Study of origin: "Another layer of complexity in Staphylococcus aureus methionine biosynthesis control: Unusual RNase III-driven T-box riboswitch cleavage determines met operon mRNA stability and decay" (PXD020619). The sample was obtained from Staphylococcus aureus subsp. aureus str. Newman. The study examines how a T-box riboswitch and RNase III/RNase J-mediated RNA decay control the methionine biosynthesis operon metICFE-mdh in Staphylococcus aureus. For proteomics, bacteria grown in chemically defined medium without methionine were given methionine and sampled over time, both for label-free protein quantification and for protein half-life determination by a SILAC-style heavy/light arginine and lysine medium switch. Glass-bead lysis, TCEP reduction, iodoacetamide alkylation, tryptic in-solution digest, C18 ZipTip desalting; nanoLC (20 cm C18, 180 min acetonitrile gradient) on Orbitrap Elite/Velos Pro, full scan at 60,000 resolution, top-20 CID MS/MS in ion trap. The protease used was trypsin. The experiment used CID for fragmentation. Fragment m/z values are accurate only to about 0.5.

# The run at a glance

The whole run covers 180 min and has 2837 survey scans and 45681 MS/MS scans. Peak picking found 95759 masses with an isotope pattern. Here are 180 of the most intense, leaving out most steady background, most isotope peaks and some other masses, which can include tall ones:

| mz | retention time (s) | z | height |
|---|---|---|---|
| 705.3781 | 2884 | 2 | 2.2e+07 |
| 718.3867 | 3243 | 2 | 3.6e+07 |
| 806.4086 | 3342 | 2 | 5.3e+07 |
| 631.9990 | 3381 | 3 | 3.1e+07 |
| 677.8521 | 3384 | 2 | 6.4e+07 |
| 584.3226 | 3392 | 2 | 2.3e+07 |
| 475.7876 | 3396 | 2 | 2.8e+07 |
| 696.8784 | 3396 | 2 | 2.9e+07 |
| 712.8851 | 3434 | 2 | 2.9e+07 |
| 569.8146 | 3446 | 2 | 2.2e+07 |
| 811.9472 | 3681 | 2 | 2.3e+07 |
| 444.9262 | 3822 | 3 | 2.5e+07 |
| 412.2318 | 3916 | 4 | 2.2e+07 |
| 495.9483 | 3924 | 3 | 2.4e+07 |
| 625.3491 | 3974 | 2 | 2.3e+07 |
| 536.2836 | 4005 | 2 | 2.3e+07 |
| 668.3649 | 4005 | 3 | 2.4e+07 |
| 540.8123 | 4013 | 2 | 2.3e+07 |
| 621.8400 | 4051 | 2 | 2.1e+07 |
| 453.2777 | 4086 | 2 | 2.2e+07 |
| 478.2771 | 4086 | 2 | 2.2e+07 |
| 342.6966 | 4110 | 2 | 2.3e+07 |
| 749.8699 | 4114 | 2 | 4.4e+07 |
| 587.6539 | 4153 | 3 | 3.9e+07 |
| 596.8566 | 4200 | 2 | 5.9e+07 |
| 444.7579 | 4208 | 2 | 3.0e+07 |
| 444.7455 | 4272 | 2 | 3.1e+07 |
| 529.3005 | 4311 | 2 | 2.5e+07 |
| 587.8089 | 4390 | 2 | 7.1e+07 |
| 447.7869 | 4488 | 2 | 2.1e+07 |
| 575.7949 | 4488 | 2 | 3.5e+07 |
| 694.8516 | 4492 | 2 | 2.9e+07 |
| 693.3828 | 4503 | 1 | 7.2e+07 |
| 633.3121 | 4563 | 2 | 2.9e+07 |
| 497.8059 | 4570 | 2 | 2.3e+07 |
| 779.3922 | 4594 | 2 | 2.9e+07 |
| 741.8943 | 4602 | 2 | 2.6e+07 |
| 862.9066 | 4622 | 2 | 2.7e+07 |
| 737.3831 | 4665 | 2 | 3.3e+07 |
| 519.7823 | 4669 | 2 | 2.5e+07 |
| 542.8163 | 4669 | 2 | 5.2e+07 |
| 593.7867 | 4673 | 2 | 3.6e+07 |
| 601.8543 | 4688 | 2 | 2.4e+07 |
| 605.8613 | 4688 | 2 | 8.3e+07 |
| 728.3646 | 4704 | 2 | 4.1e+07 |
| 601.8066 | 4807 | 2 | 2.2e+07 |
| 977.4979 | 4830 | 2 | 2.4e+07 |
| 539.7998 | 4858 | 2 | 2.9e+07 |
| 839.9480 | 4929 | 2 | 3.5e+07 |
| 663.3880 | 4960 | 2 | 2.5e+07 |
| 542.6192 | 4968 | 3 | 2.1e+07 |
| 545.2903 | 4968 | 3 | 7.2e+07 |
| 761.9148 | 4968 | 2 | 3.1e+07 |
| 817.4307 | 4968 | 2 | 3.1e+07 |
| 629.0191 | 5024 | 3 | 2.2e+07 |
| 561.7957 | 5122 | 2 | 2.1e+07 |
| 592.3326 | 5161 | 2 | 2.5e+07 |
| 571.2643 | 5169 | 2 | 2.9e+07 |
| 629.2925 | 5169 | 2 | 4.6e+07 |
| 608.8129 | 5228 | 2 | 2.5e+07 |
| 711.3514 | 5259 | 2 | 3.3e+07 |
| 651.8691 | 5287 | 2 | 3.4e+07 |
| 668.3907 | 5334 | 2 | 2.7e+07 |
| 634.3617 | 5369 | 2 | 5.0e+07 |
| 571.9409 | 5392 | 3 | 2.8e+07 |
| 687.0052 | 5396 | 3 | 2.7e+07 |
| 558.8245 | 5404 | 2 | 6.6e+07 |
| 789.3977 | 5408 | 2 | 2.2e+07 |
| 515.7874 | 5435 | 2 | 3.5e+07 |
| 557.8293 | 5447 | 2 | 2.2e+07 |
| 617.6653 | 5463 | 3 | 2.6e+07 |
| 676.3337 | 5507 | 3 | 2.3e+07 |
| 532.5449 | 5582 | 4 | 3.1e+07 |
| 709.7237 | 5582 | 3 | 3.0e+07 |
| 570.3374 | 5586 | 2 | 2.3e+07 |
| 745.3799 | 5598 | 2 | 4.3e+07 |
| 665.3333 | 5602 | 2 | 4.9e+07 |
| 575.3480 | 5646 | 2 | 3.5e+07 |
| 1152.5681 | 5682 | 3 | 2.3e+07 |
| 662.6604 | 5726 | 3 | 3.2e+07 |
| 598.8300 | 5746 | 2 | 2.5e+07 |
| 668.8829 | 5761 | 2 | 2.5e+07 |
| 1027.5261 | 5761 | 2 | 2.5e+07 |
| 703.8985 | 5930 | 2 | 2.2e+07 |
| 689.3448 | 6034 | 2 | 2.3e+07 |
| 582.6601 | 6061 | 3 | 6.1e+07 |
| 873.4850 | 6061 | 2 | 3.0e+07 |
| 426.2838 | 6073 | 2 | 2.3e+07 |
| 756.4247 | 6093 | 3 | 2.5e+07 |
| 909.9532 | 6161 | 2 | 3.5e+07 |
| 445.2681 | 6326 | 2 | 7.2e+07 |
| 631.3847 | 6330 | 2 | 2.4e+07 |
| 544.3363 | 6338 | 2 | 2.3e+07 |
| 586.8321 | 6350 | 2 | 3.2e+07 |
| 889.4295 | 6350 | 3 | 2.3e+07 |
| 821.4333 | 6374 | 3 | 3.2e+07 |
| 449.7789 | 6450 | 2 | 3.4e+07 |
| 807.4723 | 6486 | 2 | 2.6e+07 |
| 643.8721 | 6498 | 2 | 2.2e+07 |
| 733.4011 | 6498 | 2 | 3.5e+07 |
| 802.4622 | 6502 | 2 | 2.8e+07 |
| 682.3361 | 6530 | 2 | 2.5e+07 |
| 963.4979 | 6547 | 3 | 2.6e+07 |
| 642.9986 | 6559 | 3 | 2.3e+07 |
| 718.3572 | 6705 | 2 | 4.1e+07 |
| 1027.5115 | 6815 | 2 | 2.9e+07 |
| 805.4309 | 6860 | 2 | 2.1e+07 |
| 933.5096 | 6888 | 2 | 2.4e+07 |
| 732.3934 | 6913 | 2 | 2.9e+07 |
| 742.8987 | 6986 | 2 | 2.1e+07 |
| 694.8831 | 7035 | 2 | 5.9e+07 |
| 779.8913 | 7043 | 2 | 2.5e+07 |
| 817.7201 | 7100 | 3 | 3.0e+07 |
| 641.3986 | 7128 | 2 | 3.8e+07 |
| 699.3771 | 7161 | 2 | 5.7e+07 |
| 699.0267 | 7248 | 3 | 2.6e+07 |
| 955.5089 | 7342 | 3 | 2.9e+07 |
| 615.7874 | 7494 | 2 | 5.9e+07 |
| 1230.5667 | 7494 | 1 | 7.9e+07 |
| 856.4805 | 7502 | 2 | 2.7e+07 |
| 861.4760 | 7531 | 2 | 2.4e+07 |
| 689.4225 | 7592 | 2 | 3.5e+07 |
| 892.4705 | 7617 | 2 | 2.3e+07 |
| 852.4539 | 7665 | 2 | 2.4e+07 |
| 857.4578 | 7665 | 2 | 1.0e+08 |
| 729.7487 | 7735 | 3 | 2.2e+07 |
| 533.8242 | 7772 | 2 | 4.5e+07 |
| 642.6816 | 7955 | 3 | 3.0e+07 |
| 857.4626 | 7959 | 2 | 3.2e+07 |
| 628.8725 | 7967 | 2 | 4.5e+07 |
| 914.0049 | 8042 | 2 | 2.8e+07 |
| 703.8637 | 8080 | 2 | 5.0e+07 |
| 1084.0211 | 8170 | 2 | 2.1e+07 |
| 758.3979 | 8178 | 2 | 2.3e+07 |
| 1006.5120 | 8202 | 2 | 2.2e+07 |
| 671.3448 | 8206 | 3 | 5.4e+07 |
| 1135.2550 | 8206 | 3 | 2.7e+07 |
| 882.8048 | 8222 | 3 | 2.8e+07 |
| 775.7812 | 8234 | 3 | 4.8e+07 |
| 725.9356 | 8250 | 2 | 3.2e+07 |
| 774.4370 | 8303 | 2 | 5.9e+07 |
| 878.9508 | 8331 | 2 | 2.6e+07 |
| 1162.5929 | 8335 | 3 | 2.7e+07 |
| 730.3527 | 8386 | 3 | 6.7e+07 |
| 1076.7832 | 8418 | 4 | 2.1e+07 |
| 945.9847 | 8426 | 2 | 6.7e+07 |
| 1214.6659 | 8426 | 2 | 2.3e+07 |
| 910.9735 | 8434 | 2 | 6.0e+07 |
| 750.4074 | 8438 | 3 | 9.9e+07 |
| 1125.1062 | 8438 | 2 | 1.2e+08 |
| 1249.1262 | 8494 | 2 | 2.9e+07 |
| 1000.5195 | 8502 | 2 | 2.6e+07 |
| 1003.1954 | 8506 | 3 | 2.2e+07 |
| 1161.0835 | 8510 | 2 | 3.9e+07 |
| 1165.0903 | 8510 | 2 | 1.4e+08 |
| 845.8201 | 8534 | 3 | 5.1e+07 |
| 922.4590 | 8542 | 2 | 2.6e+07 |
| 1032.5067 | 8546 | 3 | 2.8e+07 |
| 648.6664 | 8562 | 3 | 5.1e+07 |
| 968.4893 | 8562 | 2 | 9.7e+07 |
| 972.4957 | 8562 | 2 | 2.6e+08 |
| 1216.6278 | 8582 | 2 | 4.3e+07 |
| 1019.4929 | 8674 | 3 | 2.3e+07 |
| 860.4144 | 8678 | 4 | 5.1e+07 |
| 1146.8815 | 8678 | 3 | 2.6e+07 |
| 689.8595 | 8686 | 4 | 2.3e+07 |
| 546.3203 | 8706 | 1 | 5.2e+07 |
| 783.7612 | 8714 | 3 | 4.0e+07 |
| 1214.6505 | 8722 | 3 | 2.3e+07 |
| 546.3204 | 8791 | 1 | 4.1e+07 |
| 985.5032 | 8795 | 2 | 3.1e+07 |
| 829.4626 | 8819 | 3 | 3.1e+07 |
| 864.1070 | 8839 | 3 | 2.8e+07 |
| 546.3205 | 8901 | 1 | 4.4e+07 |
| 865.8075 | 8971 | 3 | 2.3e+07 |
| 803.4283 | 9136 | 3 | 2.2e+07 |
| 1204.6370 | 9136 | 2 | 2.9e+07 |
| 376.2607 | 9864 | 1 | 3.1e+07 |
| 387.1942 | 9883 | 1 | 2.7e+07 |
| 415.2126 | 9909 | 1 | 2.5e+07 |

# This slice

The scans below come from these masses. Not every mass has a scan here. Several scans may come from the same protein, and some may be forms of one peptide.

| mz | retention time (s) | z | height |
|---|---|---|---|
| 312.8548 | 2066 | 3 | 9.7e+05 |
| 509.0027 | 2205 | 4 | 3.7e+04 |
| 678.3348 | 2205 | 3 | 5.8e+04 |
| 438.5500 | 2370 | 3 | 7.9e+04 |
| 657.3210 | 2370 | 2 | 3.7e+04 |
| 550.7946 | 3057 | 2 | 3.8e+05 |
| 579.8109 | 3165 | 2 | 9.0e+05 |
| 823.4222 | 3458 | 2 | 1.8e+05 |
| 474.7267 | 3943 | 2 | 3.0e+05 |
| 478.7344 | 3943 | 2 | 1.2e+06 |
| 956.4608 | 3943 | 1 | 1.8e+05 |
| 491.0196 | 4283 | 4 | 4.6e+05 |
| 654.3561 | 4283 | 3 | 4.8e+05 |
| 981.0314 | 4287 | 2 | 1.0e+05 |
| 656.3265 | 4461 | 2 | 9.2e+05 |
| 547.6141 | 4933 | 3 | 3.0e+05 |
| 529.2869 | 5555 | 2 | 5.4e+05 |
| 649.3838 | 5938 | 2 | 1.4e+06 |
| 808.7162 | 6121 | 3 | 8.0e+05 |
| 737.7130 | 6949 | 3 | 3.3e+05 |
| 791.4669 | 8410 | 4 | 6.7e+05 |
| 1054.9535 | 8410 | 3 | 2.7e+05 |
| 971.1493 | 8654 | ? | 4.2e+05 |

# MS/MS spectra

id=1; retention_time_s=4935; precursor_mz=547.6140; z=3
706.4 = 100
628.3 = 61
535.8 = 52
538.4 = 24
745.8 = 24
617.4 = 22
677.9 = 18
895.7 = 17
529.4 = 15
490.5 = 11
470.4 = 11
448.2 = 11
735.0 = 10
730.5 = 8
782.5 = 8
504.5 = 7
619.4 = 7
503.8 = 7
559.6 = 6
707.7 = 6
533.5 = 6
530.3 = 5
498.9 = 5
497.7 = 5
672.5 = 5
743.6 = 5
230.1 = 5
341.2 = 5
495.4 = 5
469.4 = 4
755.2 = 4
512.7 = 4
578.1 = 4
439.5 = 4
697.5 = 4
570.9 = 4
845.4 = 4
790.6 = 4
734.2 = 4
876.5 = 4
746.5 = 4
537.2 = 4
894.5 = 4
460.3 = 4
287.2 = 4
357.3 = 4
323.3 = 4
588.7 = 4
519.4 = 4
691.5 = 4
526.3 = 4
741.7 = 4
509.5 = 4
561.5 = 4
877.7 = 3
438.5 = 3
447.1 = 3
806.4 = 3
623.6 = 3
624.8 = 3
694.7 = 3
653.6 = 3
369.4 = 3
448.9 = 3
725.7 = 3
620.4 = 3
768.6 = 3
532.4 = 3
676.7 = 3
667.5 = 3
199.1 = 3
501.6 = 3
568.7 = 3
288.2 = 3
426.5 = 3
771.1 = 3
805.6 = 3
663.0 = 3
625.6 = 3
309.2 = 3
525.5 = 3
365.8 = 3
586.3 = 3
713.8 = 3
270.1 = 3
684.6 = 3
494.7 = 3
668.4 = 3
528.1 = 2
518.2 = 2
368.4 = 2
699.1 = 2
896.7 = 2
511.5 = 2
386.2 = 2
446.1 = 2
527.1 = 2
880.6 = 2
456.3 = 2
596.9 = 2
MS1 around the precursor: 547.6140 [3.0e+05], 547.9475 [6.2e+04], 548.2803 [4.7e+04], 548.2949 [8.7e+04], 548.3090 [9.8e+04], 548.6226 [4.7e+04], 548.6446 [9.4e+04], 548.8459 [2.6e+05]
Assignment: DNGVDR[Label:13C(6)15N(4)]EDLFITTK[Label:13C(6)15N(2)] - 99%
From: Aldo/keto reductase family protein (NWMN_0672, A0A0H3K7I4)
Fragment matches:
357.3  y3
470.4  y4
617.4  y5
730.5  y6
845.4  y7
628.3  y10^2+
677.9  y11^2+
706.4  y12^2+
230.1  b2
287.2  b3
386.2  b4
735.0  b13-H2O^2+

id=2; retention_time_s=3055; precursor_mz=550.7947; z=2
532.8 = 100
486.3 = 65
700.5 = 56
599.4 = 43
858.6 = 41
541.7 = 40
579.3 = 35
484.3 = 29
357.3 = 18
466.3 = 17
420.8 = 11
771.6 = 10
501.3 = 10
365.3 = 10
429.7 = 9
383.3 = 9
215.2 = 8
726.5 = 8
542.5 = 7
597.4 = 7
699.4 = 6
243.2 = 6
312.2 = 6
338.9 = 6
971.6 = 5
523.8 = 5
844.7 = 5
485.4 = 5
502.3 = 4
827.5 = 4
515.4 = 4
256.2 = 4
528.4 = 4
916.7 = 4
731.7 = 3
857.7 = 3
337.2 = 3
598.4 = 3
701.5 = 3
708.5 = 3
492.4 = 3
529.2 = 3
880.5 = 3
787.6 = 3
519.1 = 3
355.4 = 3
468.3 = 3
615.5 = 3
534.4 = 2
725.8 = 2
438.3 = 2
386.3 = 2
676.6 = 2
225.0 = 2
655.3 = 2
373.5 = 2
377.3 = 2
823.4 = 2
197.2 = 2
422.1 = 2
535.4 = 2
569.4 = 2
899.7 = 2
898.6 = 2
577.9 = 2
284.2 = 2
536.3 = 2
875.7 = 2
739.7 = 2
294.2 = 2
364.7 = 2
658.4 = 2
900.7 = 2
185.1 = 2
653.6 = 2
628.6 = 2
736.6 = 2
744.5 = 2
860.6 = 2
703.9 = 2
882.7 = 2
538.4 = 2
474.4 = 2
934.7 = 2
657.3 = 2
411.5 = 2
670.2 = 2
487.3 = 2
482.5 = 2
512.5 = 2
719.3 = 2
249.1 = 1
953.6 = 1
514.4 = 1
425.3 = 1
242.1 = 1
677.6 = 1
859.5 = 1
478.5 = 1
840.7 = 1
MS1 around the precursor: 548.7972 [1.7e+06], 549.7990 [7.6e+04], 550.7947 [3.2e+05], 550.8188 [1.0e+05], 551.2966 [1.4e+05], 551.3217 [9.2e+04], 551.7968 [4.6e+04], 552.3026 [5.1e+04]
Assignment: EISATIETAR[Label:13C(6)15N(4)] - 99%
From: UDP-N-acetylmuramate--L-alanine ligase (murC, A6QHS3)
Fragment matches:
256.2  y2
357.3  y3
486.3  y4
599.4  y5
700.5  y6
771.6  y7
386.3  y7^2+
858.6  y8
429.7  y8^2+
971.6  y9
243.2  b2
615.5  b6
468.3  y4-H2O
420.8  y8-H2O^2+
312.2  b3-H2O
383.3  b4-H2O
484.3  b5-H2O
597.4  b6-H2O
726.5  b7-H2O
827.5  b8-H2O
898.6  b9-H2O
215.2  a2
541.7  precursor-H2O^2+
485.4  b5-H2O 13C
487.3  y4 13C
598.4  b6-H2O 13C
701.5  y6 13C
859.5  y8 13C

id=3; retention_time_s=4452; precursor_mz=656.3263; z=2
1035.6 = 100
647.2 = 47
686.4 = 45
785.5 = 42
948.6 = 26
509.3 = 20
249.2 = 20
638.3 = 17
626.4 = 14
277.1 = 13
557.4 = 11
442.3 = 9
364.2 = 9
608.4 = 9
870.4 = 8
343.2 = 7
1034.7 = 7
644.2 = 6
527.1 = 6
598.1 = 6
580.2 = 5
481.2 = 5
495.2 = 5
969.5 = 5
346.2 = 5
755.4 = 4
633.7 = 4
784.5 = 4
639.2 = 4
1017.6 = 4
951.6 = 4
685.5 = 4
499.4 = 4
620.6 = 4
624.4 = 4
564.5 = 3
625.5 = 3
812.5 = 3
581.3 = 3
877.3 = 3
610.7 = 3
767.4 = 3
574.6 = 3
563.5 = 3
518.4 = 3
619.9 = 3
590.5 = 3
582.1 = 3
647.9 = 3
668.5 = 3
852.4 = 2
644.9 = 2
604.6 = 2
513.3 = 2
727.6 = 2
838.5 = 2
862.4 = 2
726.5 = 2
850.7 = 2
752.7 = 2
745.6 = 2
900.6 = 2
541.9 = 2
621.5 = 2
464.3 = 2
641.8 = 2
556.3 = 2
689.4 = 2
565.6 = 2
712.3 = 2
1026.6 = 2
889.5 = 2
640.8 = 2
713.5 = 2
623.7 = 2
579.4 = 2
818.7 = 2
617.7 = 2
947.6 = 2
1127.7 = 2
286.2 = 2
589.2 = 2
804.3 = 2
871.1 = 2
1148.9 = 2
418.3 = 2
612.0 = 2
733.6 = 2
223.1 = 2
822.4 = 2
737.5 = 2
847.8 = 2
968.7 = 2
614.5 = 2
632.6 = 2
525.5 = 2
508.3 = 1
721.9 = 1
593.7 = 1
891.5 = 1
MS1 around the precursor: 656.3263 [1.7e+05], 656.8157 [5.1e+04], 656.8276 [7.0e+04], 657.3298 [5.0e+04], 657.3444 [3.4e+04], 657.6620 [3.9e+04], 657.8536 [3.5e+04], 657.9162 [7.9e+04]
Assignment: YLSYVEDVGTR[Label:13C(6)15N(4)] - 99%
From: Molybdenum cofactor biosynthesis protein B (moaB, P65406)
Fragment matches:
343.2  y3
442.3  y4
557.4  y5
686.4  y6
785.5  y7
948.6  y8
1035.6  y9
277.1  b2
364.2  b3
626.4  b5
755.4  b6
870.4  b7
969.5  b8
767.4  y7-H2O
1017.6  y9-H2O
346.2  b3-H2O
509.3  b4-H2O
608.4  b5-H2O
852.4  b7-H2O
951.6  b8-H2O
249.2  a2
499.4  a4
647.2  precursor-H2O^2+

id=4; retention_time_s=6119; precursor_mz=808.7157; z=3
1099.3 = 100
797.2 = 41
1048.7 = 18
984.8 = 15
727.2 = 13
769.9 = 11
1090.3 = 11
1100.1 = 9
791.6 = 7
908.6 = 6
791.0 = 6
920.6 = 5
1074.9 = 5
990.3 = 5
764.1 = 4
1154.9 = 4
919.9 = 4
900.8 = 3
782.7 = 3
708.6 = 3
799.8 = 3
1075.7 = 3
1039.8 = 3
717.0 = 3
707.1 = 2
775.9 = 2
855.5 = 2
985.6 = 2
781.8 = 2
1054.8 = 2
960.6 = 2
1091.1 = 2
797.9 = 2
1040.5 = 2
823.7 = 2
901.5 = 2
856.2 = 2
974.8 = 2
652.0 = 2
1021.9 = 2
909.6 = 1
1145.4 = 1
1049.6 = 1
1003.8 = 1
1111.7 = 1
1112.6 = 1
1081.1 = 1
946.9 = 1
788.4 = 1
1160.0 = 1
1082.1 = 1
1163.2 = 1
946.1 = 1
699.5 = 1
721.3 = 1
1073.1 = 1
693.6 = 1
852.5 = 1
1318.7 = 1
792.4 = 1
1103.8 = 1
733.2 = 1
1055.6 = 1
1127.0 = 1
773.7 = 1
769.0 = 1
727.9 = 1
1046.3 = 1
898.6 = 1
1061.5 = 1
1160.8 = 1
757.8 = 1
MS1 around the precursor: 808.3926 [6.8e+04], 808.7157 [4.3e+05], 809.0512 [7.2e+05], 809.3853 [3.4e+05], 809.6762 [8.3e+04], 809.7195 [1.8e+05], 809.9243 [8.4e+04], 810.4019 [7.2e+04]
Assignment: VQTQEEFFYTFNELHQNNK[Label:13C(6)15N(2)] - 99%
From: Chromosomal replication initiator protein DnaA (dnaA, A6QD41)
Fragment matches:
708.6  y11^2+
781.8  y12^2+
855.5  y13^2+
919.9  y14^2+
984.8  y15^2+
1048.7  y16^2+
1099.3  y17^2+
727.2  y17-H2O^3+
769.9  y18-H2O^3+
1090.3  y17-H2O^2+ or y17-NH3^2+

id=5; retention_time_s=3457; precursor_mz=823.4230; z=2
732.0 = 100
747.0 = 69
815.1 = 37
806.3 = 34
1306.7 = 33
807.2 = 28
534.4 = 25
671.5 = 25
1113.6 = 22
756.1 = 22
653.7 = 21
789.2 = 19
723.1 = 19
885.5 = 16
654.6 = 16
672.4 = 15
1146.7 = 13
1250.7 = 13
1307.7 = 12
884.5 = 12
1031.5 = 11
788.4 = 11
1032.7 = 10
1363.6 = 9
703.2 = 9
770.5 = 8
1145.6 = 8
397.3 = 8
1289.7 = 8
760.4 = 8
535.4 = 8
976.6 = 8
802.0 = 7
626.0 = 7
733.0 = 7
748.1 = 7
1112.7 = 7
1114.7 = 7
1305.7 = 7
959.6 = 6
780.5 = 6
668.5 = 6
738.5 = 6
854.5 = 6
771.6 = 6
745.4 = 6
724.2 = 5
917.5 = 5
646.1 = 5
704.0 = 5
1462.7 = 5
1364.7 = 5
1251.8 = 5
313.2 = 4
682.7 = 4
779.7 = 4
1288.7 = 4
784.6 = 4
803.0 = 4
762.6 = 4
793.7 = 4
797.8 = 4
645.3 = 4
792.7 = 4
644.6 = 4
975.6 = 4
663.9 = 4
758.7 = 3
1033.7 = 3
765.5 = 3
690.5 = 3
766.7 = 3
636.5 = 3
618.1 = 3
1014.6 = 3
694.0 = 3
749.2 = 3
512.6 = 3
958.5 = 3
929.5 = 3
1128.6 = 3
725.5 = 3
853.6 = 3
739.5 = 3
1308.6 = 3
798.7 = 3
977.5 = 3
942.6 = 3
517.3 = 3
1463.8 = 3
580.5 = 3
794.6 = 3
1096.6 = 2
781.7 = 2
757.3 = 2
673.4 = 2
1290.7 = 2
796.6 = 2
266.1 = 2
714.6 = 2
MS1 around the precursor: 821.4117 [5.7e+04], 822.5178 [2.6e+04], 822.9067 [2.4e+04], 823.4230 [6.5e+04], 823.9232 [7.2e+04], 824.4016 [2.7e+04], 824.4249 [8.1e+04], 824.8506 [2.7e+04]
Assignment: AIGVC[Carbamidomethyl]NFNVHHLEK[Label:13C(6)15N(2)] - 50%; else AIGVC[Carbamidomethyl]NFNVHHIEK[Label:13C(6)15N(2)] - 50%
From: Aldo/keto reductase family protein (NWMN_0672, A0A0H3K7I4)
Fragment matches, assuming the first:
397.3  y3
534.4  y4
671.5  y5
770.5  y6
884.5  y7
1031.5  y8
1145.6  y9
1305.7  y10
653.7  y10^2+
703.2  y11^2+
762.6  b7
975.6  b9
1112.7  b10
266.1  y2-H2O
517.3  y4-NH3
1128.6  y9-NH3
1288.7  y10-NH3
745.4  b7-NH3
958.5  b9-NH3
313.2  a4
535.4  y4 13C

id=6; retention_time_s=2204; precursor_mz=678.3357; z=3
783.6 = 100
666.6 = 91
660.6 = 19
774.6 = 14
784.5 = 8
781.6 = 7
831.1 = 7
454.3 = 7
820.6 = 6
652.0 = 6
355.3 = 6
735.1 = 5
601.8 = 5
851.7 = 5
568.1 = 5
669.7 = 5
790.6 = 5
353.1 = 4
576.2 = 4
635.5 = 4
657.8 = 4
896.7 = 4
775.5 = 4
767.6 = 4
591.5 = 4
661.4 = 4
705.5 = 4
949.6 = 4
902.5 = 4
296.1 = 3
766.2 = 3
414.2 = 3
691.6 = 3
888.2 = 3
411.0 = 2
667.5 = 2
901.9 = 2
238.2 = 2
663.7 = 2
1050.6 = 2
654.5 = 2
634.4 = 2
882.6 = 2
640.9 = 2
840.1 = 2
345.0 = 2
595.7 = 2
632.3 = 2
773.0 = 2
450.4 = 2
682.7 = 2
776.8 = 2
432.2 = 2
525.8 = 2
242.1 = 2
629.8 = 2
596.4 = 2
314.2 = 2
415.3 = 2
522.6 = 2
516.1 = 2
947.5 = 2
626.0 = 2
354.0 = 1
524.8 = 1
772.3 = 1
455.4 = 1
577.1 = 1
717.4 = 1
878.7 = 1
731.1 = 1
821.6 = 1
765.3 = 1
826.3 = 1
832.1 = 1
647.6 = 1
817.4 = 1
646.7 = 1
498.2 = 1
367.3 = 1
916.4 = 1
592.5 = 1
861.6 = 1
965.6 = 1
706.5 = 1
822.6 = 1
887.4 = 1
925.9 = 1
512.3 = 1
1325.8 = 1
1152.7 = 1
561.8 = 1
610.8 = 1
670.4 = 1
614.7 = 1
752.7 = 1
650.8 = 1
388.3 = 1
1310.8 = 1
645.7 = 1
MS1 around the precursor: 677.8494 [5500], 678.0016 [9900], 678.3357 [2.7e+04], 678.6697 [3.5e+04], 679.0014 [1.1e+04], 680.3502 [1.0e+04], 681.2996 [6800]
Assignment: ETTK[Label:13C(6)15N(2)]PSTETTEDNHVLGR[Label:13C(6)15N(4)] - 99%
From: Chromosomal replication initiator protein DnaA (dnaA, A6QD41)
Fragment matches:
355.3  y3
454.3  y4
591.5  y5
705.5  y6
820.6  y7
949.6  y8
1050.6  y9
640.9  y11^2+
691.6  y12^2+
735.1  y13^2+
783.6  y14^2+
851.7  y15^2+
901.9  y16^2+
882.6  b8
790.6  b14^2+
840.1  b15^2+
896.7  b16^2+
774.6  y14-H2O^2+
634.4  b6-H2O
455.4  y4 13C
592.5  y5 13C
706.5  y6 13C
821.6  y7 13C

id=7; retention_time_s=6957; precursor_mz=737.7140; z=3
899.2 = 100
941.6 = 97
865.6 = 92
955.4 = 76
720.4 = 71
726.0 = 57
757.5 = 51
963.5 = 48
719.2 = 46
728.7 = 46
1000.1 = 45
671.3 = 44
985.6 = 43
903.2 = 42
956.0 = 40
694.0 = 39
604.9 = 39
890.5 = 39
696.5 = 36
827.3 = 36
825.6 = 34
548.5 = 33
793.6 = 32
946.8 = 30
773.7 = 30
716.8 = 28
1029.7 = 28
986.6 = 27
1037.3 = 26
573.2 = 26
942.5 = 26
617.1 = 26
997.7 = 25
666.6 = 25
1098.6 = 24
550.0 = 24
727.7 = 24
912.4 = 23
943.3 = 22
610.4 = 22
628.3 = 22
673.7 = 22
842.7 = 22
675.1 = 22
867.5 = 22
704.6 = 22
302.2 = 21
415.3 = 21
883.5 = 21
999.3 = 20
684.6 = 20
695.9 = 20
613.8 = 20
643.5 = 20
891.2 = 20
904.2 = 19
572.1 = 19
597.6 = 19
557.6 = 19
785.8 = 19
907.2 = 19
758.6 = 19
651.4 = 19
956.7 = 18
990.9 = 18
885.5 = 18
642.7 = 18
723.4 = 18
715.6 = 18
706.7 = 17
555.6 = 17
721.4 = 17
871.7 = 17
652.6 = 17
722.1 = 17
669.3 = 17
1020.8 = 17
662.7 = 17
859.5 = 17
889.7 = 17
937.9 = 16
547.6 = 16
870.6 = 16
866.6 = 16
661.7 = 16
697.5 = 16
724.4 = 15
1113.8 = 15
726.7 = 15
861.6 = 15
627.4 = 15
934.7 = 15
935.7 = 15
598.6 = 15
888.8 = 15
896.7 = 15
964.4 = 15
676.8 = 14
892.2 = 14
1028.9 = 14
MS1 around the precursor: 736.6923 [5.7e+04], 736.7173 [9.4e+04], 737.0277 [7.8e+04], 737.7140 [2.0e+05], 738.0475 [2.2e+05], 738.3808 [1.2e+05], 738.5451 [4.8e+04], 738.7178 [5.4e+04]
Assignment: TR[Label:13C(6)15N(4)]SELVESGEQDLNDIIFK[Label:13C(6)15N(2)] - 99%
From: Uncharacterized protein (NWMN_0420, A0A0H3K719)
Fragment matches:
302.2  y2
415.3  y3
643.5  y5
757.5  y6
870.6  y7
985.6  y8
1113.8  y9
557.6  y9^2+
694.0  y12^2+
696.5  b6
825.6  b7
912.4  b8
1098.6  b10
550.0  b10^2+
671.3  b12^2+
842.7  b15^2+
899.2  b16^2+
955.4  b17^2+
697.5  b6 13C
986.6  y8 13C

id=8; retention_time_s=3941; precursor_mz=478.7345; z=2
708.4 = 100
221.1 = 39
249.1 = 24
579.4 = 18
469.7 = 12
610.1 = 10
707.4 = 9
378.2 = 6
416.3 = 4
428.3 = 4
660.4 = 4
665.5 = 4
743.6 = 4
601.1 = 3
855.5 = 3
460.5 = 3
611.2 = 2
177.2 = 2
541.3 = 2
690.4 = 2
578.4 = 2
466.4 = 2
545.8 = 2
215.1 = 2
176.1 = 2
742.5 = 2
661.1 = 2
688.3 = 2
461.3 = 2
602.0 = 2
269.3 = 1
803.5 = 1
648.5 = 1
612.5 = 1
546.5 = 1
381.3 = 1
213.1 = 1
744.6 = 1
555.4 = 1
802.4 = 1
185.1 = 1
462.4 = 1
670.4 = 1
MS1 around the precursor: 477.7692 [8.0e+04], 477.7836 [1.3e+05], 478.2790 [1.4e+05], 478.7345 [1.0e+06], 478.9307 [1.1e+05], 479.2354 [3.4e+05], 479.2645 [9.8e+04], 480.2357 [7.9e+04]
Assignment: TFEYFNK[Label:13C(6)15N(2)] - 99%
From: Aldo/keto reductase family protein (NWMN_0672, A0A0H3K7I4)
Fragment matches:
416.3  y3
579.4  y4
708.4  y5
855.5  y6
428.3  y6^2+
249.1  b2
378.2  b3
541.3  b4
690.4  y5-H2O
221.1  a2
660.4  a5
469.7  precursor-H2O^2+

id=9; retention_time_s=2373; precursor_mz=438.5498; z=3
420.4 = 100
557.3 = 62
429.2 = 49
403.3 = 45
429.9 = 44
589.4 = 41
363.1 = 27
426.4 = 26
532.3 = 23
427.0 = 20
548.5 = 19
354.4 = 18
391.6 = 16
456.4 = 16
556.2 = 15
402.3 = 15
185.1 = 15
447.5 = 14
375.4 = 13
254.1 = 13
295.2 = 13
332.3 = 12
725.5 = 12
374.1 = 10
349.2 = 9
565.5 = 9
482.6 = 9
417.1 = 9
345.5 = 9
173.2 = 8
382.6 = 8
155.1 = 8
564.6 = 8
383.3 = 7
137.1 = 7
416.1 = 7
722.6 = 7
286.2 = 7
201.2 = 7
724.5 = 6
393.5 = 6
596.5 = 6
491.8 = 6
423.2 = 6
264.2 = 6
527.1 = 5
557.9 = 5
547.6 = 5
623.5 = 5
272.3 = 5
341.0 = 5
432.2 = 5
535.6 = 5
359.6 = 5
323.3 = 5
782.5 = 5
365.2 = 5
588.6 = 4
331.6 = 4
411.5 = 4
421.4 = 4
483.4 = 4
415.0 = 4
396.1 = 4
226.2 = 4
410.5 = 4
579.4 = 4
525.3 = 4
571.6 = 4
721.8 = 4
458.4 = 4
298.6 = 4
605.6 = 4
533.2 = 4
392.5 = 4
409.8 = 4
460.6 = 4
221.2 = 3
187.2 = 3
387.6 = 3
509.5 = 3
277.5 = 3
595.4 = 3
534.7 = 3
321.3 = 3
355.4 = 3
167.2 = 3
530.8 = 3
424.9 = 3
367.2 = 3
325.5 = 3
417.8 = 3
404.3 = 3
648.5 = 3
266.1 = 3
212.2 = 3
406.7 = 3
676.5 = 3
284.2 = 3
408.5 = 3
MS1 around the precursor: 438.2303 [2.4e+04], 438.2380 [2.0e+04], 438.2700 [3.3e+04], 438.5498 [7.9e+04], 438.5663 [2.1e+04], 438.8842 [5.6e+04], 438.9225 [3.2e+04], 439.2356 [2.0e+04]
Assignment: SIR[Label:13C(6)15N(4)]DNEGEAFR[Label:13C(6)15N(4)] - 99%
From: Chromosomal replication initiator protein DnaA (dnaA, A6QD41)
Fragment matches:
185.1  y1
332.3  y2
403.3  y3
532.3  y4
589.4  y5
295.2  y5^2+
417.1  y7^2+
557.3  y9^2+
201.2  b2
596.5  b5
725.5  b6
363.1  b6^2+
782.5  b7
391.6  b7^2+
456.4  b8^2+
565.5  b10^2+
548.5  y9-H2O^2+
349.2  b3-H2O
354.4  b6-H2O^2+
447.5  b8-H2O^2+
173.2  a2
404.3  y3 13C
533.2  y4 13C

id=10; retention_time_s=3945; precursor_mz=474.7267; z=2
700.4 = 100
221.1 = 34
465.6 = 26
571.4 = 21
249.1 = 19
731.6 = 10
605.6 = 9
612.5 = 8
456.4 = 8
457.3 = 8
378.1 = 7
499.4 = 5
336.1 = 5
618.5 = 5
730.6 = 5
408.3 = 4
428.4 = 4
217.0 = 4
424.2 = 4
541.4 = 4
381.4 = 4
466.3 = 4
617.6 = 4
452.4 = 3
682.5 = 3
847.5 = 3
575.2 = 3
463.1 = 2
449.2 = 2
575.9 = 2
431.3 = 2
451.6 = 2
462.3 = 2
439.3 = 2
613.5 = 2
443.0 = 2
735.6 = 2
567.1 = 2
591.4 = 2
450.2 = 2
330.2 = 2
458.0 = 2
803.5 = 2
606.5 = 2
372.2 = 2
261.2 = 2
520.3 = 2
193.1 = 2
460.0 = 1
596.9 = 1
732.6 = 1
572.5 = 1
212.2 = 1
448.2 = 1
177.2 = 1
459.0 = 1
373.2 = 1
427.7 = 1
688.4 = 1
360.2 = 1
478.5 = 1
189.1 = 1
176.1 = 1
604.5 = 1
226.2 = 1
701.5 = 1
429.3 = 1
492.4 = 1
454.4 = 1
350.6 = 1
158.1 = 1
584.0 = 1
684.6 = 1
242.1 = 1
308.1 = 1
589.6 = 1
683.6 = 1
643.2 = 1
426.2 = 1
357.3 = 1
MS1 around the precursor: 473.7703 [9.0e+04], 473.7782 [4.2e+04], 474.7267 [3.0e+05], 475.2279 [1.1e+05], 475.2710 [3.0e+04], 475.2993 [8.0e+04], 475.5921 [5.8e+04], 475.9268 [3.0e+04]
Compared with scan 8, this peptide measures about 8.02 Da lighter. Recurring here: scan 8's b2, b3 and b4. Shifted by that mass, divided by the ion's charge: that scan's y3 to 408.3, y4 to 571.4, y5 to 700.4, y6 to 847.5, y6^2+ to 424.2.
Assignment: TFEYFNK - 99%
From: Aldo/keto reductase family protein (NWMN_0672, A0A0H3K7I4)
Fragment matches:
408.3  y3
571.4  y4
700.4  y5
847.5  y6
424.2  y6^2+
249.1  b2
378.1  b3
541.4  b4
682.5  y5-H2O
221.1  a2
465.6  precursor-H2O^2+
572.5  y4 13C
683.6  y5-H2O 13C
701.5  y5 13C

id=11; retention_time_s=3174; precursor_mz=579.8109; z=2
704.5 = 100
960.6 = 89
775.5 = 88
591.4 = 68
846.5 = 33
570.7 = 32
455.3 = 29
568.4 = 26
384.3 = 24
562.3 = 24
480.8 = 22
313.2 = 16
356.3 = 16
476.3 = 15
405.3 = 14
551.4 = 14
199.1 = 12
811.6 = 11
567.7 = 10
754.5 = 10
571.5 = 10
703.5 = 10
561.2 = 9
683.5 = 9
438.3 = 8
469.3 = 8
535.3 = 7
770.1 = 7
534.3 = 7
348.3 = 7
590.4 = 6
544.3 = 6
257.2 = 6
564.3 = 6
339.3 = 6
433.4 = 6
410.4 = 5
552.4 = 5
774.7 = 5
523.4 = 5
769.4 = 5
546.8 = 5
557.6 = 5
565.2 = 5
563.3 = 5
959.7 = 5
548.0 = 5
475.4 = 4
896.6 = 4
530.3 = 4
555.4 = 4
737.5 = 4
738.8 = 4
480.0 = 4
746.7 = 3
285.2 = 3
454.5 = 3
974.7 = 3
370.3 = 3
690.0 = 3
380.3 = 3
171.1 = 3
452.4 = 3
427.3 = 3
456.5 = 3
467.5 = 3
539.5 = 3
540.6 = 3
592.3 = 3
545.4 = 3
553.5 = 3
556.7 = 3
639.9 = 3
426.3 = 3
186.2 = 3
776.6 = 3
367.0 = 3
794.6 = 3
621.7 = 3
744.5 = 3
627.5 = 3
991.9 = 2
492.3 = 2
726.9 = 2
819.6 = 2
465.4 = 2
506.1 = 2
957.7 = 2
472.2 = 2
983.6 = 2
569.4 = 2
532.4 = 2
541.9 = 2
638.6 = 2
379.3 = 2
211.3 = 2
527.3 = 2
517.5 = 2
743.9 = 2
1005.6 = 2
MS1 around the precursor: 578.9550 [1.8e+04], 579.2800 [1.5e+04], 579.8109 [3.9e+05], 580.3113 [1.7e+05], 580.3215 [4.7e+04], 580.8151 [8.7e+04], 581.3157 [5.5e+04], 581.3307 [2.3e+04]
Assignment: VVNAAIDAGYR[Label:13C(6)15N(4)] - 99%
From: Aldo/keto reductase family protein (NWMN_0672, A0A0H3K7I4)
Fragment matches:
348.3  y2
405.3  y3
476.3  y4
591.4  y5
704.5  y6
775.5  y7
846.5  y8
960.6  y9
480.8  y9^2+
199.1  b2
313.2  b3
384.3  b4
455.3  b5
568.4  b6
683.5  b7
754.5  b8
811.6  b9
438.3  b5-NH3
551.4  b6-NH3
737.5  b8-NH3
285.2  a3
356.3  a4
570.7  precursor-H2O^2+
456.5  b5 13C
552.4  b6-NH3 13C
569.4  b6 13C
592.3  y5 13C
776.6  y7 13C

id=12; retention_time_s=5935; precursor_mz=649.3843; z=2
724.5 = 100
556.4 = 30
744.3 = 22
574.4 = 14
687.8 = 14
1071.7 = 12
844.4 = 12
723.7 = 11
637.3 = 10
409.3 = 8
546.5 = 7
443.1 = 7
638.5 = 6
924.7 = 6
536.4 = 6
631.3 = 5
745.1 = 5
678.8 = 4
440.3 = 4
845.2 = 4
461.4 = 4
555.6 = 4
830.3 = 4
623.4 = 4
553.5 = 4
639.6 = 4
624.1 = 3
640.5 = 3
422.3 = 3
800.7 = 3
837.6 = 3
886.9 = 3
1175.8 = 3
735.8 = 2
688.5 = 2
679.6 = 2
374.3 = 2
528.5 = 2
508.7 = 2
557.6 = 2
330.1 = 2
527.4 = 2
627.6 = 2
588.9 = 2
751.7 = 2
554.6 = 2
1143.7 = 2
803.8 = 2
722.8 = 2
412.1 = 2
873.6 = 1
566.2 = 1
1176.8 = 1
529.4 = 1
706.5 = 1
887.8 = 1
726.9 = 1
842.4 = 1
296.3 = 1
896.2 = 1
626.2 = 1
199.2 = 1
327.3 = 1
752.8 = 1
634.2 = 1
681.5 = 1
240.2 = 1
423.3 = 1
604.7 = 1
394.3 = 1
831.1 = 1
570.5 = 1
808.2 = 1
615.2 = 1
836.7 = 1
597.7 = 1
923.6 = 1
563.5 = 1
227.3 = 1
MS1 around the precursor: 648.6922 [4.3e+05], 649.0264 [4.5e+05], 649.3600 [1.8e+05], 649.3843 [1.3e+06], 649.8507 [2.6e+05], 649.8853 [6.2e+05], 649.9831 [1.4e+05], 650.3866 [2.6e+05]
Assignment: LIFSIPGSTGAVK[Label:13C(6)15N(2)] - 99%
From: Molybdenum cofactor biosynthesis protein B (moaB, P65406)
Fragment matches:
724.5  y8
837.6  y9
924.7  y10
1071.7  y11
536.4  y11^2+
374.3  b3
461.4  b4
574.4  b5
553.5  y6-NH3
556.4  b5-H2O
546.5  a5
554.6  y6-NH3 13C
557.6  b5-H2O 13C

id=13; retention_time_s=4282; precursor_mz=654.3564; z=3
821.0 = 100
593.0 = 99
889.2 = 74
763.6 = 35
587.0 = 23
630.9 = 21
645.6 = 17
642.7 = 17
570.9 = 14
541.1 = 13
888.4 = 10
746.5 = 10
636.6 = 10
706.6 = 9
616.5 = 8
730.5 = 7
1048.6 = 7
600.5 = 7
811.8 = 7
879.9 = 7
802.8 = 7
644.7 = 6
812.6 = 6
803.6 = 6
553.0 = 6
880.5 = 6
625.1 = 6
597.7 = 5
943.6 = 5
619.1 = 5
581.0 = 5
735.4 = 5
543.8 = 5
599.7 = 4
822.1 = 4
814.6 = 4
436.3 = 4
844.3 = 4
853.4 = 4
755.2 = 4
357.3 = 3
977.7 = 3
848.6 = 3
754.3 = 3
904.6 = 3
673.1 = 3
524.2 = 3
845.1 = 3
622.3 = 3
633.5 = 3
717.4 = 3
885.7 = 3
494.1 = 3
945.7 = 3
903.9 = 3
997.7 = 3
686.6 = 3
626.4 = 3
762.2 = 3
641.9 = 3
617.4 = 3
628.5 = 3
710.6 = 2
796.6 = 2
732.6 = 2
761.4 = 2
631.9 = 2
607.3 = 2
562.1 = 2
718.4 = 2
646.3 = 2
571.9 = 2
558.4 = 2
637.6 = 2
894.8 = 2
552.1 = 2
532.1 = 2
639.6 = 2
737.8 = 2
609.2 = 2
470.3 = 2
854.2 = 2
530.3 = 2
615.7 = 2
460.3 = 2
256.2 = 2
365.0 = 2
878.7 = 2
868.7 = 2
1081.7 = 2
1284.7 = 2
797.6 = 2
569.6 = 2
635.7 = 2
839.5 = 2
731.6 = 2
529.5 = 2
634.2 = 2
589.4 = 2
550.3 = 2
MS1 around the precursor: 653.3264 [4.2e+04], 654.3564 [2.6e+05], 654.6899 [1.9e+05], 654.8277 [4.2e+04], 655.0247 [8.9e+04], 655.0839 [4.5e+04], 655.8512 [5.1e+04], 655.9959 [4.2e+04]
Against scan 1, the neutral mass is about 320.23 Da heavier. The peaks in common include scan 1's y3, y4, y6 and y10^2+.
Assignment: ALK[Label:13C(6)15N(2)]DNGVDR[Label:13C(6)15N(4)]EDLFITTK[Label:13C(6)15N(2)] - 99%
From: Aldo/keto reductase family protein (NWMN_0672, A0A0H3K7I4)
Fragment matches:
357.3  y3
470.3  y4
730.5  y6
570.9  y9^2+
628.5  y10^2+
763.6  y13^2+
821.0  y14^2+
889.2  y15^2+
593.0  y15^3+
945.7  y16^2+
630.9  y16^3+
436.3  b4
616.5  b11^2+
746.5  b13^2+
587.0  y15-H2O^3+
706.6  y12^2+ or b7
731.6  y6 13C

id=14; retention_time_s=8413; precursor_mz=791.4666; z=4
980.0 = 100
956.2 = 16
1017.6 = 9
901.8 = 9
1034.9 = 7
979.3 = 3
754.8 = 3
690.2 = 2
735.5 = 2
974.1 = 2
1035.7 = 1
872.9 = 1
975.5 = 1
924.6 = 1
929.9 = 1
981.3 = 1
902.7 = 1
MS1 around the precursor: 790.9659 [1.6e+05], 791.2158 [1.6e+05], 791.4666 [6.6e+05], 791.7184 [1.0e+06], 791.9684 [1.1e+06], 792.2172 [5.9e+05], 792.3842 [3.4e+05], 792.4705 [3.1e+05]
Assignment: LLAYSQLLGK[Label:13C(6)15N(2)]PITTELTAEALK[Label:13C(6)15N(2)]DIIQAPK[Label:13C(6)15N(2)] - 85%
From: Chromosomal replication initiator protein DnaA (dnaA, A6QD41)
Fragment matches:
1034.9  y19^2+
690.2  y19^3+
735.5  y20^3+
901.8  y25^3+
956.2  y26^3+
980.0  y27^3+

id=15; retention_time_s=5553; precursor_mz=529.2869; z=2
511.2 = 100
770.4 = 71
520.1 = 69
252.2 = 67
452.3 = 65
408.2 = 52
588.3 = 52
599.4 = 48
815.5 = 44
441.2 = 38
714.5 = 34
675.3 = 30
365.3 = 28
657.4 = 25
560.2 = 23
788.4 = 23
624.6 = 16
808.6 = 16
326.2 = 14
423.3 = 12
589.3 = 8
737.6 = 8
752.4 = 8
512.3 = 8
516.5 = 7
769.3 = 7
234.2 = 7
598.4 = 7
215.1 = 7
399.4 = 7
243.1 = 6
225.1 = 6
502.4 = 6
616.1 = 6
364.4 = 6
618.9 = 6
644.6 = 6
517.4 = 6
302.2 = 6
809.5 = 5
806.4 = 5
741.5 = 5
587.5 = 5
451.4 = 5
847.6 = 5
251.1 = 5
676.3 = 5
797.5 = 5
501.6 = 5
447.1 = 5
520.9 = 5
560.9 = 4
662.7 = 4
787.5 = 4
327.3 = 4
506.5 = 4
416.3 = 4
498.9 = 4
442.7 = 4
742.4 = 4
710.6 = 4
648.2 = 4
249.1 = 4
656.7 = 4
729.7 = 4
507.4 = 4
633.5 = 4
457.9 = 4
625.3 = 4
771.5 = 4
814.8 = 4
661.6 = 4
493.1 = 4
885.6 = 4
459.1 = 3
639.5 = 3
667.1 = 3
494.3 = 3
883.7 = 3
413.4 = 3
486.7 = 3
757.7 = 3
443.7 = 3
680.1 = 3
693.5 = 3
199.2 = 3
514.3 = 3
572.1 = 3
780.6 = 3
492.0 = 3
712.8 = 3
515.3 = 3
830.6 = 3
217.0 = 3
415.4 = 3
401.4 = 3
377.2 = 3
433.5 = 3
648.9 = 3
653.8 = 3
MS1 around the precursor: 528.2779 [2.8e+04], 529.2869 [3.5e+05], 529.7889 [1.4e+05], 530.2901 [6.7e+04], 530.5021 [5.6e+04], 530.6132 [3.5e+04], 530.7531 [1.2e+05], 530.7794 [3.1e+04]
Assignment: ELTDFSLPK[Label:13C(6)15N(2)] - 99%
From: Chromosomal replication initiator protein DnaA (dnaA, A6QD41)
Fragment matches:
252.2  y2
365.3  y3
452.3  y4
599.4  y5
714.5  y6
815.5  y7
408.2  y7^2+
243.1  b2
693.5  b6
806.4  b7
234.2  y2-H2O
797.5  y7-H2O
326.2  b3-H2O
588.3  b5-H2O
675.3  b6-H2O
788.4  b7-H2O
215.1  a2
520.1  precursor-H2O^2+
589.3  b5-H2O 13C
676.3  b6-H2O 13C

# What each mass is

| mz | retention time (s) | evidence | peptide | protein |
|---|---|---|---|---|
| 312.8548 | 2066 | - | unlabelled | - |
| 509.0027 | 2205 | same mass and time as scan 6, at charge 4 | ETTK[Label:13C(6)15N(2)]PSTETTEDNHVLGR[Label:13C(6)15N(4)] | dnaA |
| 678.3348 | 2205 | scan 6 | ETTK[Label:13C(6)15N(2)]PSTETTEDNHVLGR[Label:13C(6)15N(4)] | dnaA |
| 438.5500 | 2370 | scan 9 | SIR[Label:13C(6)15N(4)]DNEGEAFR[Label:13C(6)15N(4)] | dnaA |
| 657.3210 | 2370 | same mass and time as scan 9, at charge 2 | SIR[Label:13C(6)15N(4)]DNEGEAFR[Label:13C(6)15N(4)] | dnaA |
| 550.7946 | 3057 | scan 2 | EISATIETAR[Label:13C(6)15N(4)] | murC |
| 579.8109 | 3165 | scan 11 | VVNAAIDAGYR[Label:13C(6)15N(4)] | Aldo/keto reductase family protein (A0A0H3K7I4) |
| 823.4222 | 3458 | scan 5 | AIGVC[Carbamidomethyl]NFNVHHLEK[Label:13C(6)15N(2)] (I or L uncertain) | Aldo/keto reductase family protein (A0A0H3K7I4) |
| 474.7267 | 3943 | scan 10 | TFEYFNK | Aldo/keto reductase family protein (A0A0H3K7I4) |
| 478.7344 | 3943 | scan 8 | TFEYFNK[Label:13C(6)15N(2)] | Aldo/keto reductase family protein (A0A0H3K7I4) |
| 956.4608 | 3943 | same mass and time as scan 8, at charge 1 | TFEYFNK[Label:13C(6)15N(2)] | Aldo/keto reductase family protein (A0A0H3K7I4) |
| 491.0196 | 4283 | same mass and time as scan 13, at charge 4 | ALK[Label:13C(6)15N(2)]DNGVDR[Label:13C(6)15N(4)]EDLFITTK[Label:13C(6)15N(2)] | Aldo/keto reductase family protein (A0A0H3K7I4) |
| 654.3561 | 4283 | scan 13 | ALK[Label:13C(6)15N(2)]DNGVDR[Label:13C(6)15N(4)]EDLFITTK[Label:13C(6)15N(2)] | Aldo/keto reductase family protein (A0A0H3K7I4) |
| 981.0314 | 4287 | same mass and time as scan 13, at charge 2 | ALK[Label:13C(6)15N(2)]DNGVDR[Label:13C(6)15N(4)]EDLFITTK[Label:13C(6)15N(2)] | Aldo/keto reductase family protein (A0A0H3K7I4) |
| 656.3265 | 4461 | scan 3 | YLSYVEDVGTR[Label:13C(6)15N(4)] | moaB |
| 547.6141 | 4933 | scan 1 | DNGVDR[Label:13C(6)15N(4)]EDLFITTK[Label:13C(6)15N(2)] | Aldo/keto reductase family protein (A0A0H3K7I4) |
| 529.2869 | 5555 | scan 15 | ELTDFSLPK[Label:13C(6)15N(2)] | dnaA |
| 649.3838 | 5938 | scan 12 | LIFSIPGSTGAVK[Label:13C(6)15N(2)] | moaB |
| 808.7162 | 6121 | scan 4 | VQTQEEFFYTFNELHQNNK[Label:13C(6)15N(2)] | dnaA |
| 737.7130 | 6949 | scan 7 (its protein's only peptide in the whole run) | TR[Label:13C(6)15N(4)]SELVESGEQDLNDIIFK[Label:13C(6)15N(2)] | Uncharacterized protein (A0A0H3K719) (rests on one peptide) |
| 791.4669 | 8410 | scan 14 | LLAYSQLLGK[Label:13C(6)15N(2)]PITTELTAEALK[Label:13C(6)15N(2)]DIIQAPK[Label:13C(6)15N(2)] | dnaA |
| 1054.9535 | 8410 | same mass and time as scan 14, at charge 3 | LLAYSQLLGK[Label:13C(6)15N(2)]PITTELTAEALK[Label:13C(6)15N(2)]DIIQAPK[Label:13C(6)15N(2)] | dnaA |
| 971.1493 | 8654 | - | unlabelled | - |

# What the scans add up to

- Scans 1, 5, 8, 10, 11 and 13: 5 peptides of Aldo/keto reductase family protein (NWMN_0672, A0A0H3K7I4). These scans cover residues 32-42, 59-75, 86-92 and 135-148 of its 279 residues.
- Scans 3 and 12: 2 peptides of Molybdenum cofactor biosynthesis protein B (moaB, P65406). These scans cover residues 111-121 and 136-148 of its 168 residues.
- Scans 4, 6, 9, 14 and 15: 5 peptides of Chromosomal replication initiator protein DnaA (dnaA, A6QD41). These scans cover residues 96-113, 197-207, 228-246, 327-355 and 401-409 of its 453 residues.